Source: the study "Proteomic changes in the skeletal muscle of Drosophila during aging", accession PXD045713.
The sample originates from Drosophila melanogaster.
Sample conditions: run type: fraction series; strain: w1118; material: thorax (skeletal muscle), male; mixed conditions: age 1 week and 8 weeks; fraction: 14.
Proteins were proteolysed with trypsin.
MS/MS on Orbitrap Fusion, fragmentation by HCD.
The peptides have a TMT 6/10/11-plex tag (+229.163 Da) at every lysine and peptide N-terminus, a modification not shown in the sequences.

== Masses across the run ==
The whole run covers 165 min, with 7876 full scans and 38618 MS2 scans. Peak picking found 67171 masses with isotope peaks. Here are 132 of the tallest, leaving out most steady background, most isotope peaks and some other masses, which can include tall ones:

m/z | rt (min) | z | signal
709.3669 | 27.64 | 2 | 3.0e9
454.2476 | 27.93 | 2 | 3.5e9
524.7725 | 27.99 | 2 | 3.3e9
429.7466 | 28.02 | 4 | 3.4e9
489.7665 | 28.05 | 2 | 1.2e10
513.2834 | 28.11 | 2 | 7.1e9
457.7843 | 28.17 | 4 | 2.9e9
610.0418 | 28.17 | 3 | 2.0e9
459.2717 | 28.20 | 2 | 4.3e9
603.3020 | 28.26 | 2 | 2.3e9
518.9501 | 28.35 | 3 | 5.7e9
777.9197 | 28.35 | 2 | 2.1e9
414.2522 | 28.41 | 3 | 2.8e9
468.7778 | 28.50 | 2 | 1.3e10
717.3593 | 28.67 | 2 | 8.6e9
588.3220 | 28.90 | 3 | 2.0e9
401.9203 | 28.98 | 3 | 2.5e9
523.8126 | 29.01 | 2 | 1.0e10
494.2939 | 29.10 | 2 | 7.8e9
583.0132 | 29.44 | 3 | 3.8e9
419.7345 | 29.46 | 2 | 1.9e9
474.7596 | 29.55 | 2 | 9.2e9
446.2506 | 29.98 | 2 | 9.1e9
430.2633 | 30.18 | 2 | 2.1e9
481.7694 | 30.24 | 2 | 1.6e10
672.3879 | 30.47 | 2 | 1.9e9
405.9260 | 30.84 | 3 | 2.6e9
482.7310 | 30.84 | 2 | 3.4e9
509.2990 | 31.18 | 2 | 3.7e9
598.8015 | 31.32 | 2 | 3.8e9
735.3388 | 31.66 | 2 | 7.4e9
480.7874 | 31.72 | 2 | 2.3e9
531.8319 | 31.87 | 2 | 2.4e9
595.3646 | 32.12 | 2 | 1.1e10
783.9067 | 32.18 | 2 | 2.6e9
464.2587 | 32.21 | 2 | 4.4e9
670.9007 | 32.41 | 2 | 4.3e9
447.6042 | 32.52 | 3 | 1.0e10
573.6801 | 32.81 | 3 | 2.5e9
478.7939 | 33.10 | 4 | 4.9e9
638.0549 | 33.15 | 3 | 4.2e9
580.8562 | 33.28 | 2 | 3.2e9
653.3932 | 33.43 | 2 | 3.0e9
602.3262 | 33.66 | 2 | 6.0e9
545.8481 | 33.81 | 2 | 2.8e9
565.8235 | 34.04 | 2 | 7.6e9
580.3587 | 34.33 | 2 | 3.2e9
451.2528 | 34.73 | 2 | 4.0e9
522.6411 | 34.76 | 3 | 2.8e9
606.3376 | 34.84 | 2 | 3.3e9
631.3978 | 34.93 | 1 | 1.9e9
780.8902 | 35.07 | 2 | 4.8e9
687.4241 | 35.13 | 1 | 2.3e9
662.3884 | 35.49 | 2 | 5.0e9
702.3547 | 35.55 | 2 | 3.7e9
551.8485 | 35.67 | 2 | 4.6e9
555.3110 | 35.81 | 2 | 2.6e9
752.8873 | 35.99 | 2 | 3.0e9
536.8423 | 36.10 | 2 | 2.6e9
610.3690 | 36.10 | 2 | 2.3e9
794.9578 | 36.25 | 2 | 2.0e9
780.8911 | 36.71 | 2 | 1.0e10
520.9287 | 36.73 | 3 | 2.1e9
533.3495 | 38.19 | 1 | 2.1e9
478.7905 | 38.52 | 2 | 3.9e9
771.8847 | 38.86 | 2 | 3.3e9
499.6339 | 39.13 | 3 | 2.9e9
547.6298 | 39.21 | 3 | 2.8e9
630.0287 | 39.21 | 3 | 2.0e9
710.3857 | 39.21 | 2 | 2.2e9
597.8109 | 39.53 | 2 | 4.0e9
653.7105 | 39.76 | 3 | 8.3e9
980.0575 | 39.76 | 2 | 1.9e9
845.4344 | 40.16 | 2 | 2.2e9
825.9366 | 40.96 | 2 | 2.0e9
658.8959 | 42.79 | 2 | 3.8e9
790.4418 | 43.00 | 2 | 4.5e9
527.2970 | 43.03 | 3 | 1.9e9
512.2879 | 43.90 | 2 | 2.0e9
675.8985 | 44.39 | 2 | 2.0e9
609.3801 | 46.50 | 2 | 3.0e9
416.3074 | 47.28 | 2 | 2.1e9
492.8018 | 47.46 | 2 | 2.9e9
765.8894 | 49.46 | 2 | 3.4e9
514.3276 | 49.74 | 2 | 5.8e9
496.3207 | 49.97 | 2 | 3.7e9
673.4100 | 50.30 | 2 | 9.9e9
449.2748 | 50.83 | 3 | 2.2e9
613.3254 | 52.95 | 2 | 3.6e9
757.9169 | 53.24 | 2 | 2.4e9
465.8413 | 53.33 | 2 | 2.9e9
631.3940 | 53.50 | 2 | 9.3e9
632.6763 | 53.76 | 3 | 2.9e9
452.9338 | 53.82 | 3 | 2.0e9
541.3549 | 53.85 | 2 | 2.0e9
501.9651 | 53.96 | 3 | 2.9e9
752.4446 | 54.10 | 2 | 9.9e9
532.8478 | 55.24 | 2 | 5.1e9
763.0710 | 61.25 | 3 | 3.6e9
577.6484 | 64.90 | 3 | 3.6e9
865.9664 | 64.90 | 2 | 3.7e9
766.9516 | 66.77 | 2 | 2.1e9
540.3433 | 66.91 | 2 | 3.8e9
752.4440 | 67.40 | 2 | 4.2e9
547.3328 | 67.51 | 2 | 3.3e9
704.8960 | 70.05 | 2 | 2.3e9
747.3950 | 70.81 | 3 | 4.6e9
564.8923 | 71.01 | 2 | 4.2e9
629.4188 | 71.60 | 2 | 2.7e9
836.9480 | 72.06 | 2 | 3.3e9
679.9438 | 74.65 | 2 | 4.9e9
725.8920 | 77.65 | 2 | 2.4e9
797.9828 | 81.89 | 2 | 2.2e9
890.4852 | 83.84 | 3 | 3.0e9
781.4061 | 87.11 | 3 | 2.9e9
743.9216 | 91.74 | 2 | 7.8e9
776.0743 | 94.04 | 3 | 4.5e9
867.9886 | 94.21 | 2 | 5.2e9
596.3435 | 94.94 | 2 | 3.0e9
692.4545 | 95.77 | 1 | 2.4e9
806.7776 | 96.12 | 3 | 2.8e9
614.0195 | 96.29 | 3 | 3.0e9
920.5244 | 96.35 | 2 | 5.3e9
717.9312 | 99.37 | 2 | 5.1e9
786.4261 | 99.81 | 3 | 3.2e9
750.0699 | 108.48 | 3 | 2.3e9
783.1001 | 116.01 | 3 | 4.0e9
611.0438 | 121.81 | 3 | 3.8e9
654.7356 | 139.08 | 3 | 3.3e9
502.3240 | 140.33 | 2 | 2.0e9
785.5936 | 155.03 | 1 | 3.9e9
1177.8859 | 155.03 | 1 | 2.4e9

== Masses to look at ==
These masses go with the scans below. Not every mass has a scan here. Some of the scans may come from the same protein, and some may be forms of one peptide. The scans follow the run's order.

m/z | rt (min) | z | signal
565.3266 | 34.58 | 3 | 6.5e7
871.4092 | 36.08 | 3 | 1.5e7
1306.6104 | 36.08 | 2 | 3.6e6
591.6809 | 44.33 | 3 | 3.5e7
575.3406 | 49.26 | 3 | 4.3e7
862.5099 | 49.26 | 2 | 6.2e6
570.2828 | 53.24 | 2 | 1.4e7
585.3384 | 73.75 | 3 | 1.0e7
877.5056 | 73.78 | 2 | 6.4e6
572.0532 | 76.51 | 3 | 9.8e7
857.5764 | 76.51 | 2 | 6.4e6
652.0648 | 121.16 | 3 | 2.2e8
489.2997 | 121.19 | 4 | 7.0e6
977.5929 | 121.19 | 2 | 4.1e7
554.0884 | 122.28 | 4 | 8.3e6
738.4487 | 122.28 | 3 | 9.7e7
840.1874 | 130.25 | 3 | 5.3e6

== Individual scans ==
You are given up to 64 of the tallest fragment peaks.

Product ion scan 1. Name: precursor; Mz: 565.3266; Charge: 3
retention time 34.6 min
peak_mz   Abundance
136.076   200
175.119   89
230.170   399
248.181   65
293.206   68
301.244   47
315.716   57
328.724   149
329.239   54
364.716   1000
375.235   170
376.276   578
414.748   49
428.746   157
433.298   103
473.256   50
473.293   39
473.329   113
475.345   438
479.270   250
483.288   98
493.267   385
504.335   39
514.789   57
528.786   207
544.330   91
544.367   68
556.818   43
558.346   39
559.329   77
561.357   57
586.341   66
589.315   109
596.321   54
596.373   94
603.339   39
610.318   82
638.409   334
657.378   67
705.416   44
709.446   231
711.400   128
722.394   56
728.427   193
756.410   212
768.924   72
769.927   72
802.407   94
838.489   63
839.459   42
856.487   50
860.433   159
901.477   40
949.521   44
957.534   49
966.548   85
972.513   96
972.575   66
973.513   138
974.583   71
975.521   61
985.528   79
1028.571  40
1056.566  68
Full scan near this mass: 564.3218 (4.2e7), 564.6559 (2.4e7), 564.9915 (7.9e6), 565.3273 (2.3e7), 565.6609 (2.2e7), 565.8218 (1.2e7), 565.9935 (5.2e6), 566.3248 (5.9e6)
Best match: RGGLDQEAYVK
Estimated probability: 99%
Protein: RE01652p (Dmel\CG12171, Q9VNF3)
Ions assigned:
  136.076 imm(Y)
  230.170 tag ion
  364.716 b5²⁺
  376.276 y1
  428.746 b6²⁺
  475.345 y2
  483.288 b3-NH3
  493.267 b7²⁺
  528.786 b8²⁺
  559.329 precursor-H2O³⁺
  589.315 y8-NH3²⁺
  596.373 b4-NH3
  610.318 b9²⁺
  638.409 y3
  709.446 y4
  711.400 b5-NH3
  728.427 b5
  838.489 y5
  839.459 b6-NH3
  856.487 b6
  949.521 y6-NH3
  957.534 a7
  966.548 y6
  985.528 b7
  1028.571 a8
  1056.566 b8
Likely interfering peptide: VGSAPDLSR/2 at m/z 565.82, with y1 175.119, y3 375.235, b3 473.293, b4 544.330, b6 756.410, y8 802.407

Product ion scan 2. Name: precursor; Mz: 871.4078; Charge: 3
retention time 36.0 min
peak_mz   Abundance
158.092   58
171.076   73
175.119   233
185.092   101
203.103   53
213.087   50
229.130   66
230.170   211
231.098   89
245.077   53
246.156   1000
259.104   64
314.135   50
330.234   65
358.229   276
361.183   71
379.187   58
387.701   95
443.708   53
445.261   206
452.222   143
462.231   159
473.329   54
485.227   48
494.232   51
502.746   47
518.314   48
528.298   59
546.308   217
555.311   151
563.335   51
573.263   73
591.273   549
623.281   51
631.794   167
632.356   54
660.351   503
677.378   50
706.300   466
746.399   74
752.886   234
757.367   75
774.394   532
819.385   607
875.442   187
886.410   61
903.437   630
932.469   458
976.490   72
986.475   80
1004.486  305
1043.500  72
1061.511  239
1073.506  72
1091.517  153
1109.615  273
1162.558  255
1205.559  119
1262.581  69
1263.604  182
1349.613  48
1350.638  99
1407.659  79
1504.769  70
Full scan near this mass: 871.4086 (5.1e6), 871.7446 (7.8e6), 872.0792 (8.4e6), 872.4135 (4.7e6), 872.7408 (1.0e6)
Best match: QSTNNETSNGSTTEIIDETDAR
Estimated probability: 99%
Protein: E3 ubiquitin-protein ligase PPP1R11 (CG13994, Q7JYN8)
Ions assigned:
  158.092 y1-NH3
  175.119 y1
  185.092 internal TT-H2O
  203.103 internal TT
  213.087 internal ET-H2O
  229.130 y2-NH3
  230.170 tag ion
  231.098 internal ET
  245.077 internal DE
  246.156 y2
  259.104 internal SNG
  330.234 a1
  358.229 b1
  361.183 y3
  445.261 b2
  462.231 y4
  518.314 a3
  528.298 b3-H2O
  546.308 b3
  573.263 y5-H2O
  591.273 y5
  632.356 a4
  660.351 b4
  706.300 y6
  746.399 a5
  757.367 b5-NH3
  774.394 b5
  819.385 y7
  875.442 a6
  886.410 b6-NH3
  903.437 b6
  932.469 y8
  976.490 a7
  986.475 b7-H2O
  1004.486 b7
  1043.500 y9-H2O
  1061.511 y9
  1073.506 b8-H2O
  1091.517 b8
  1162.558 y10
  1205.559 b9
  1262.581 b10
  1263.604 y11
  1349.613 b11
  1350.638 y12
  1407.659 y13

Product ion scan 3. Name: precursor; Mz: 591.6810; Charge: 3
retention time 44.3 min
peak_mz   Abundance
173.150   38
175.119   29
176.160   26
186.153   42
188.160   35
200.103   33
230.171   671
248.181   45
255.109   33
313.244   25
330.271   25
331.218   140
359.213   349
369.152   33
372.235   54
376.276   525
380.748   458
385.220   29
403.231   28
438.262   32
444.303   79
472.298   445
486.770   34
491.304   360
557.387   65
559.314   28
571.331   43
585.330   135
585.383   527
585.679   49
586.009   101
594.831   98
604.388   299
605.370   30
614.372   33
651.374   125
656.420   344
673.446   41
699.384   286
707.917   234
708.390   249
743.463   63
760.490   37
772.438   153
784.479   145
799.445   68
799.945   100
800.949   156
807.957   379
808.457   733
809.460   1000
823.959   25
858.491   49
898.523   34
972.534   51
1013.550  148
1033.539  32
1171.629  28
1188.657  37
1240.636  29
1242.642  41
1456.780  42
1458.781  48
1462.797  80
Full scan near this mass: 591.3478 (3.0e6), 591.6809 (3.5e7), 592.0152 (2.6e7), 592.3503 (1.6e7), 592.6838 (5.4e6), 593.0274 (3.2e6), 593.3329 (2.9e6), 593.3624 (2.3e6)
Best match: ELIAQNDRLDK
Estimated probability: 99%
Protein: Myosin heavy chain, non-muscle (zip, Q99323)
Ions assigned:
  200.103 internal AQ
  230.171 tag ion
  331.218 a1
  359.213 b1
  372.235 y4-NH3²⁺
  376.276 y1
  380.748 y4²⁺
  385.220 internal DRL
  438.262 y5²⁺
  444.303 a2
  472.298 b2
  486.770 y6-NH3²⁺
  491.304 y2
  557.387 a3
  559.314 y7²⁺
  585.330 b8²⁺
  585.383 b3
  585.679 precursor-H2O³⁺
  586.009 precursor-NH3³⁺
  594.831 y8²⁺
  604.388 y3
  651.374 y9²⁺
  656.420 b4
  699.384 b10²⁺
  707.917 y10²⁺
  743.463 y4-NH3
  760.490 y4
  784.479 b5
  858.491 y5-NH3
  898.523 b6
  972.534 y6-NH3
  1013.550 b7
  1171.629 y8-NH3
  1188.657 y8

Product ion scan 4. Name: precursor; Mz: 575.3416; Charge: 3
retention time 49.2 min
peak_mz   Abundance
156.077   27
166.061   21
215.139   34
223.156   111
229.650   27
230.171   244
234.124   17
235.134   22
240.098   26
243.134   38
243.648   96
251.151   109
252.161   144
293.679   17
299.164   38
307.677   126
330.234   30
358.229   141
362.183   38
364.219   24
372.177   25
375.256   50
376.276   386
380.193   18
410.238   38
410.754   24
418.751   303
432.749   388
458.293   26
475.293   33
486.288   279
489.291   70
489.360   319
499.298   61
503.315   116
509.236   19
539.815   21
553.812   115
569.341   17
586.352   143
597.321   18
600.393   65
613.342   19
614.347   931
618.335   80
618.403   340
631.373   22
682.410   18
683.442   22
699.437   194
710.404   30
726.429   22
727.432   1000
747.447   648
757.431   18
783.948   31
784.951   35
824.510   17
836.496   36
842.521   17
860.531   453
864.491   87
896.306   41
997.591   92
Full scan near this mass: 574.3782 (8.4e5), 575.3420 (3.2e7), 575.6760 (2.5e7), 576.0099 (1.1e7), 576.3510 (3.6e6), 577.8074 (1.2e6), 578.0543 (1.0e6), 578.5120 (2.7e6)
Best match: QQQLHLEELK
Estimated probability: 99%
Protein: Uncharacterized protein, isoform A (Dmel\CG13627, Q9VC50)
Ions assigned:
  215.139 internal LE-CO
  223.156 internal LH-CO
  230.171 tag ion
  243.134 internal LE
  251.151 internal LH
  330.234 a1
  358.229 b1
  362.183 internal HLE-H2O
  372.177 internal LEE
  376.276 y1
  380.193 internal HLE
  432.749 b5²⁺
  458.293 a2
  486.288 b2
  489.291 b6²⁺
  489.360 y2
  499.298 y6²⁺
  509.236 internal HLEE
  553.812 b7²⁺
  569.341 precursor-H2O³⁺
  586.352 a3
  597.321 b3-NH3
  600.393 y3-H2O
  614.347 b3
  618.335 b8²⁺
  618.403 y3
  699.437 a4
  710.404 b4-NH3
  727.432 b4
  747.447 y4
  836.496 a5
  842.521 y5-H2O
  860.531 y5
  864.491 b5
  997.591 y6

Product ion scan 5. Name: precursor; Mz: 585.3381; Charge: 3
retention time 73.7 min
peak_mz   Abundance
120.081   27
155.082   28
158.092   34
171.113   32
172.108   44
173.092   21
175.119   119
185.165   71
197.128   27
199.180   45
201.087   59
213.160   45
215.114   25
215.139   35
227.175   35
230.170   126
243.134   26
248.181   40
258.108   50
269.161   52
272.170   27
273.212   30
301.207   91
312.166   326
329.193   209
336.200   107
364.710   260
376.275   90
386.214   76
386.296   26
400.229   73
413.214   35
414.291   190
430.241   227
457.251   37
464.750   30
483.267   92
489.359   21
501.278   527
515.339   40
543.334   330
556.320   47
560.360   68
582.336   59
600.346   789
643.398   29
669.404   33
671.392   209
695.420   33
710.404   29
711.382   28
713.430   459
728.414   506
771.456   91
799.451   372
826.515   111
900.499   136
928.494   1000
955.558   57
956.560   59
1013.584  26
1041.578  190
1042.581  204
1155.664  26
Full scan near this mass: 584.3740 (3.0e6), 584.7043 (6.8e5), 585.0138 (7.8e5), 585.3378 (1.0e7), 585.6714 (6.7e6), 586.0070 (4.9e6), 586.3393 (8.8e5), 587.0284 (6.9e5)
Best match: ALEQGAEIIVATPGR
Estimated probability: 99%
Protein: ATP-dependent RNA helicase DDX42 (DmRH27, Q9VTC1)
Ions assigned:
  155.082 internal PG
  158.092 y1-NH3
  171.113 internal VA
  173.092 internal AT
  175.119 y1
  185.165 internal IV-CO
  199.180 internal II-CO
  201.087 internal AE
  213.160 internal IV
  215.114 y2-NH3
  215.139 internal LE-CO
  227.175 internal II
  230.170 tag ion
  243.134 internal LE
  258.108 internal EQ
  273.212 a1
  301.207 b1
  312.166 y3-NH3
  329.193 y3
  386.296 a2
  413.214 y4-NH3
  414.291 b2
  430.241 y4
  483.267 y5-H2O
  501.278 y5
  515.339 a3
  543.334 b3
  582.336 y6-H2O
  600.346 y6
  643.398 a4
  671.392 b4
  695.420 y7-H2O
  710.404 b5-H2O
  711.382 b5-NH3
  713.430 y7
  728.414 b5
  771.456 a6
  799.451 b6
  826.515 y8
  900.499 a7
  928.494 b7
  955.558 y9
  956.560 y9 M+1
  1013.584 a8
  1041.578 b8
  1042.581 b8 M+1

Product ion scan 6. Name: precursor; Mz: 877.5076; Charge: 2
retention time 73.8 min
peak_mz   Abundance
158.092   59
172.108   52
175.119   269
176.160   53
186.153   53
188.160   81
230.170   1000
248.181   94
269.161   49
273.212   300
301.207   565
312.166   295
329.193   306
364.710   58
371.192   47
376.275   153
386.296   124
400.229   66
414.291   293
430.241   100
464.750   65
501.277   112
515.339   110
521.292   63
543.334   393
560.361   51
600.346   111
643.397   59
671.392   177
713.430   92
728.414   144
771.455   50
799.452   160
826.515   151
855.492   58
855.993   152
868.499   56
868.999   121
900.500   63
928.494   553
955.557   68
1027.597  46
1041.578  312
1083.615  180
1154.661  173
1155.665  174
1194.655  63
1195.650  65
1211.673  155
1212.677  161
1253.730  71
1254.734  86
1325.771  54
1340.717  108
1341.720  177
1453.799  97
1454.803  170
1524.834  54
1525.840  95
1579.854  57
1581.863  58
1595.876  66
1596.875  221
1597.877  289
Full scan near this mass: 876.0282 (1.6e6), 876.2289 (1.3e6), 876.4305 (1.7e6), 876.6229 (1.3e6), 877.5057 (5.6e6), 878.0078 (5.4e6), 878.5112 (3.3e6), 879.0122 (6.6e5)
Same neutral mass as scan 5, at another charge and at about the same time. The peaks in common include that scan's y1, y3, y4, y5, y6, y7, y8 and y9.
Best match: ALEQGAEIIVATPGR
Estimated probability: 99%
Protein: ATP-dependent RNA helicase DDX42 (DmRH27, Q9VTC1)
Ions assigned:
  158.092 y1-NH3
  175.119 y1
  230.170 tag ion
  273.212 a1
  301.207 b1
  312.166 y3-NH3
  329.193 y3
  371.192 internal LEQ
  386.296 a2
  414.291 b2
  430.241 y4
  501.277 y5
  515.339 a3
  543.334 b3
  600.346 y6
  643.397 a4
  671.392 b4
  713.430 y7
  728.414 b5
  771.455 a6
  799.452 b6
  826.515 y8
  868.499 precursor-H2O²⁺
  900.500 a7
  928.494 b7
  955.557 y9
  1041.578 b8
  1083.615 y11
  1154.661 b9
  1155.665 b9 M+1
  1194.655 y12-NH3
  1195.650 y12-NH3 M+1
  1211.673 y12
  1212.677 y12 M+1
  1253.730 b10
  1254.734 b10 M+1
  1340.717 y13
  1341.720 y13 M+1
  1453.799 y14
  1454.803 y14 M+1

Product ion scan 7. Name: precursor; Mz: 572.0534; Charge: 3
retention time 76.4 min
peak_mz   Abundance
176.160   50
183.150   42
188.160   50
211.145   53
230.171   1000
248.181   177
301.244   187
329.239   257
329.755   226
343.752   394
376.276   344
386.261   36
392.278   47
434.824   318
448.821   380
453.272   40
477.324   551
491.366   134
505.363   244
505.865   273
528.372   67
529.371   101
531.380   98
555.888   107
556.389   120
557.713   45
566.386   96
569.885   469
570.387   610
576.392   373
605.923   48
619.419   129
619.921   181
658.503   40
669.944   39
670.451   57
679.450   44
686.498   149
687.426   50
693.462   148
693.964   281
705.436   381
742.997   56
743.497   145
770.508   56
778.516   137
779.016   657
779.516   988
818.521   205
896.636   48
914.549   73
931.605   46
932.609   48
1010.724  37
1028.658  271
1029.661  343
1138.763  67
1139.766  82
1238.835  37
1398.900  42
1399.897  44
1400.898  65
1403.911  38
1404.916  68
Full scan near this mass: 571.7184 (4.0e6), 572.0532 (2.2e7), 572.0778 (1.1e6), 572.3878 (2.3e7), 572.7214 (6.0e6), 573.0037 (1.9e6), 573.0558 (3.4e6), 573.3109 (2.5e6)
Best match: VKPLLEVTK
Estimated probability: 99%
Protein: Myosin heavy chain, non-muscle (zip, Q99323)
Ions assigned:
  183.150 internal PL-CO
  211.145 internal PL
  230.171 tag ion
  301.244 a1
  329.239 b1
  343.752 b2²⁺
  376.276 y1
  392.278 b3²⁺
  448.821 b4²⁺
  453.272 internal PLLE
  477.324 y2
  505.363 b5²⁺
  505.865 b5²⁺ M+1
  569.885 b6²⁺
  570.387 b6²⁺ M+1
  576.392 y3
  619.419 b7²⁺
  619.921 b7²⁺ M+1
  658.503 a2
  669.944 b8²⁺
  670.451 b8²⁺ M+1
  686.498 b2
  687.426 y4-H2O
  693.462 y8²⁺
  705.436 y4
  818.521 y5
  896.636 b4
  931.605 y6
  932.609 y6 M+1
  1028.658 y7
  1029.661 y7 M+1
  1138.763 b6
  1139.766 b6 M+1

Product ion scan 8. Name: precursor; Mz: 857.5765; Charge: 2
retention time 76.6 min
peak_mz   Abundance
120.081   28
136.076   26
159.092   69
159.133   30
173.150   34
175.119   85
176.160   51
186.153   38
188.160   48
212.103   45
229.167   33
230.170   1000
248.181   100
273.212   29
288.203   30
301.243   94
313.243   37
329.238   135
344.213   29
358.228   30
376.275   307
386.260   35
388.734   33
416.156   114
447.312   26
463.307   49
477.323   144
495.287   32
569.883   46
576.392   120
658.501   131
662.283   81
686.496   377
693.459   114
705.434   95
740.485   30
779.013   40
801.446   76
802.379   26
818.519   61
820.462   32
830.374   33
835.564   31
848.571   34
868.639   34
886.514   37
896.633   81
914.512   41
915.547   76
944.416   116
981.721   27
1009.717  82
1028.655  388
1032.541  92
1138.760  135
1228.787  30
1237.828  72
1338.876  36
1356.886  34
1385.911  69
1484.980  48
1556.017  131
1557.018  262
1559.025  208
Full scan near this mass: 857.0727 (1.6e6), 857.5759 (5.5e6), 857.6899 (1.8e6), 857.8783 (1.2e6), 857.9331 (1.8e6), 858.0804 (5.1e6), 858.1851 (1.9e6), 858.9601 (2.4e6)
Same neutral mass as scan 7, in a different charge state and at about the same time. Shared peaks include that scan's b6²⁺, y1, y2, y3, y4, y5, y7 and y8²⁺.
Best match: VKPLLEVTK
Estimated probability: 99%
Protein: Myosin heavy chain, non-muscle (zip, Q99323)
Ions assigned:
  230.170 tag ion
  301.243 a1
  329.238 b1
  344.213 y4-H2O²⁺
  376.275 y1
  477.323 y2
  569.883 b6²⁺
  576.392 y3
  658.501 a2
  686.496 b2
  693.459 y8²⁺
  705.434 y4
  818.519 y5
  848.571 precursor-H2O²⁺
  868.639 a4
  896.633 b4
  981.721 a5
  1009.717 b5
  1028.655 y7
  1138.760 b6
  1237.828 b7
  1338.876 b8
  1385.911 y8

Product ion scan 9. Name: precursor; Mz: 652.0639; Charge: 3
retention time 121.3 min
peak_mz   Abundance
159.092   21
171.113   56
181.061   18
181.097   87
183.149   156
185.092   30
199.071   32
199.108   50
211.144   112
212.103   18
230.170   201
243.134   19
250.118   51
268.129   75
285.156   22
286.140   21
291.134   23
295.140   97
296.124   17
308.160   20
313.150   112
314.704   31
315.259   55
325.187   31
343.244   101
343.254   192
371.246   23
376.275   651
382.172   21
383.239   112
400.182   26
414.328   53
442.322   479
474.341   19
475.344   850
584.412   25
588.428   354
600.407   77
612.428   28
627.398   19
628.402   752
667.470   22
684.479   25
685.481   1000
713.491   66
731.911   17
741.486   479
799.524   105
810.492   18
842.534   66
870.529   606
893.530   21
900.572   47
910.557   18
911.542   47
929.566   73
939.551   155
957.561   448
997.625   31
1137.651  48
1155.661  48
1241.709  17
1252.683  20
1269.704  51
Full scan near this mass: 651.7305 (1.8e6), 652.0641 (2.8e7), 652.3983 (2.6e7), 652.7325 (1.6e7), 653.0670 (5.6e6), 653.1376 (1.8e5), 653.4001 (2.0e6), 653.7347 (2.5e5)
Best match: LVWIESPTNPLVK
Estimated probability: 99%
Protein: cystathionine gamma-lyase (Cth, O97121)
Ions assigned:
  159.092 imm(W)
  171.113 internal PT-CO
  181.097 internal PT-H2O
  183.149 internal PL-CO
  185.092 internal SP
  199.108 internal PT
  211.144 internal PL
  212.103 internal NP
  230.170 tag ion
  243.134 internal IE
  268.129 internal SPT-H2O
  286.140 internal SPT
  295.140 internal PTN-H2O
  313.150 internal PTN
  315.259 a1
  325.187 internal NPL
  343.244 y4²⁺
  343.254 b1
  376.275 y1
  400.182 internal SPTN
  414.328 a2
  442.322 b2
  475.344 y2
  588.428 y3
  600.407 a3
  628.402 b3
  667.470 y4-H2O
  685.481 y4
  713.491 a4
  741.486 b4
  799.524 y5
  842.534 a5
  870.529 b5
  900.572 y6
  929.566 a6
  939.551 b6-H2O
  957.561 b6
  997.625 y7
  1137.651 b8-H2O
  1155.661 b8
  1241.709 a9
  1252.683 b9-NH3
  1269.704 b9

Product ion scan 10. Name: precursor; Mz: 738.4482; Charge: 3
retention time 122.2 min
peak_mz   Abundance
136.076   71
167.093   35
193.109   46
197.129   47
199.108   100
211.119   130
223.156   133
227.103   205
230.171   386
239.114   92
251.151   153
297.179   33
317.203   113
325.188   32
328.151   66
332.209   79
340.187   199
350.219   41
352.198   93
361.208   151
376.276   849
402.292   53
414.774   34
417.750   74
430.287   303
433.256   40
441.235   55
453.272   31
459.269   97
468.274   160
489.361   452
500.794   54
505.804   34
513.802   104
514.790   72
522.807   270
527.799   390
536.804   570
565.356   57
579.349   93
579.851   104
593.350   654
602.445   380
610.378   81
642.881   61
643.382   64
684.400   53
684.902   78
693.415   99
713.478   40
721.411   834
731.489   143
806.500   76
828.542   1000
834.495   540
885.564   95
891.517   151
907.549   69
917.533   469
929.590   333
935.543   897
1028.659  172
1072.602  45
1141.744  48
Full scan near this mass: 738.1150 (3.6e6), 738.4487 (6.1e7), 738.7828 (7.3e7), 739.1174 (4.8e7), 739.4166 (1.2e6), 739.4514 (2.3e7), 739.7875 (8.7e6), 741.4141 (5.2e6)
Best match: SLYQLTHLVTPELIK
Estimated probability: 99%
Protein: RE01652p (Dmel\CG12171, Q9VNF3)
Ions assigned:
  136.076 imm(Y)
  199.108 internal TP
  211.119 internal TH-CO
  223.156 internal HL-CO
  227.103 internal PE
  230.171 tag ion
  239.114 internal TH
  251.151 internal HL
  317.203 b1
  328.151 internal TPE
  340.187 internal PEL
  350.219 internal HLV
  352.198 internal LTH
  376.276 y1
  402.292 a2
  414.774 y5²⁺
  430.287 b2
  441.235 internal TPEL
  453.272 internal PELI
  489.361 y2
  527.799 b7-H2O²⁺
  536.804 b7²⁺
  565.356 a3
  593.350 b3
  602.445 y3
  642.881 b9²⁺
  643.382 b9²⁺ M+1
  684.400 b10-H2O²⁺
  684.902 b10-H2O²⁺ M+1
  693.415 a4
  713.478 y4-H2O
  721.411 b4
  731.489 y4
  806.500 a5
  828.542 y5
  834.495 b5
  907.549 a6
  917.533 b6-H2O
  929.590 y6
  935.543 b6
  1028.659 y7
  1072.602 b7
  1141.744 y8

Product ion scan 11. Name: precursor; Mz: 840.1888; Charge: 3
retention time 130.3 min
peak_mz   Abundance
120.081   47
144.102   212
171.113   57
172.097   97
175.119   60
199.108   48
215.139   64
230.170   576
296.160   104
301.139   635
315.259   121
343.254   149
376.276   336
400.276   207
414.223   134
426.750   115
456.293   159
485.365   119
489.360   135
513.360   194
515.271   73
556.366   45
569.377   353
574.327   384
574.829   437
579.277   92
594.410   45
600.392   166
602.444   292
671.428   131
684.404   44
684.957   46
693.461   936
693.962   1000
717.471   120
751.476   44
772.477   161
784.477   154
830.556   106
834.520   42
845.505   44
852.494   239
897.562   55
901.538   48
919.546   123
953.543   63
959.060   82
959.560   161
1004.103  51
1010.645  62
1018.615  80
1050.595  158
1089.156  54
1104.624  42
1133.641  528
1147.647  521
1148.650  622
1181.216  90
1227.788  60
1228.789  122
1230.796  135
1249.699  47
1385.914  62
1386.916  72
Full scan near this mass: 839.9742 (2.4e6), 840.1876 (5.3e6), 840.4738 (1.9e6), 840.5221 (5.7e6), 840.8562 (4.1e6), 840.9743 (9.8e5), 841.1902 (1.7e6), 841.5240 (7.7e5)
Best match: LGISATFVDPTKLDLIK
Estimated probability: 99%
Protein: cystathionine gamma-lyase (Cth, O97121)
Ions assigned:
  120.081 imm(F)
  230.170 tag ion
  315.259 a1
  343.254 b1
  376.276 y1
  400.276 b2
  485.365 a3
  489.360 y2
  513.360 b3
  556.366 internal PTK
  594.410 y6²⁺
  600.392 b4
  602.444 y3
  671.428 b5
  693.461 y8²⁺
  693.962 y8²⁺ M+1
  717.471 y4
  772.477 b6
  784.477 internal PTKLD
  830.556 y5
  834.520 precursor-NH3³⁺
  897.562 internal PTKLDL
  901.538 b13²⁺
  919.546 b7
  959.060 b14²⁺
  959.560 b14²⁺ M+1
  1018.615 b8
  1133.641 b9
  1385.914 y8
  1386.916 y8 M+1

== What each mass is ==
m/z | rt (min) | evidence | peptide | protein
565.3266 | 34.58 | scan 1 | RGGLDQEAYVK | RE01652p (Q9VNF3)
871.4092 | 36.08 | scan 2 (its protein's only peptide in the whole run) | QSTNNETSNGSTTEIIDETDAR | E3 ubiquitin-protein ligase PPP1R11 (Q7JYN8) (rests on one peptide)
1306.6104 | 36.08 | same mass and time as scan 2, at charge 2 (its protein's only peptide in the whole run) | QSTNNETSNGSTTEIIDETDAR | E3 ubiquitin-protein ligase PPP1R11 (Q7JYN8) (rests on one peptide)
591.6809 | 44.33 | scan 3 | ELIAQNDRLDK | zip
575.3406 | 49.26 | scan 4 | QQQLHLEELK | Uncharacterized protein, isoform A (Q9VC50)
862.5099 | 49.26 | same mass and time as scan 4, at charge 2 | QQQLHLEELK | Uncharacterized protein, isoform A (Q9VC50)
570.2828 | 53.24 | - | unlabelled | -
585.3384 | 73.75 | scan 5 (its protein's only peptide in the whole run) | ALEQGAEIIVATPGR | DmRH27 (rests on one peptide)
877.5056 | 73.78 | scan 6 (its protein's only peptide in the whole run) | ALEQGAEIIVATPGR | DmRH27 (rests on one peptide)
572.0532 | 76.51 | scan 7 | VKPLLEVTK | zip
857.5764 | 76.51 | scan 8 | VKPLLEVTK | zip
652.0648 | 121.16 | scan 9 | LVWIESPTNPLVK | Cth
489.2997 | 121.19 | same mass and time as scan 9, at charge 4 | LVWIESPTNPLVK | Cth
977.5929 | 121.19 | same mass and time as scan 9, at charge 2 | LVWIESPTNPLVK | Cth
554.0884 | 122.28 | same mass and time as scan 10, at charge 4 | SLYQLTHLVTPELIK | RE01652p (Q9VNF3)
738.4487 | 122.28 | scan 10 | SLYQLTHLVTPELIK | RE01652p (Q9VNF3)
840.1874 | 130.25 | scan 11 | LGISATFVDPTKLDLIK | Cth

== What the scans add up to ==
- Scans 1 and 10: 2 peptides of RE01652p (Dmel\CG12171, Q9VNF3). These scans cover residues 118-132 and 195-205 of its 257 residues.
- Scans 3, 7 and 8: 2 peptides of Myosin heavy chain, non-muscle (zip, Q99323). These scans cover residues 925-933 and 1494-1504 of its 2057 residues.
- Scans 9 and 11: 2 peptides of cystathionine gamma-lyase (Cth, O97121). These scans cover residues 120-136 and 145-157 of its 393 residues.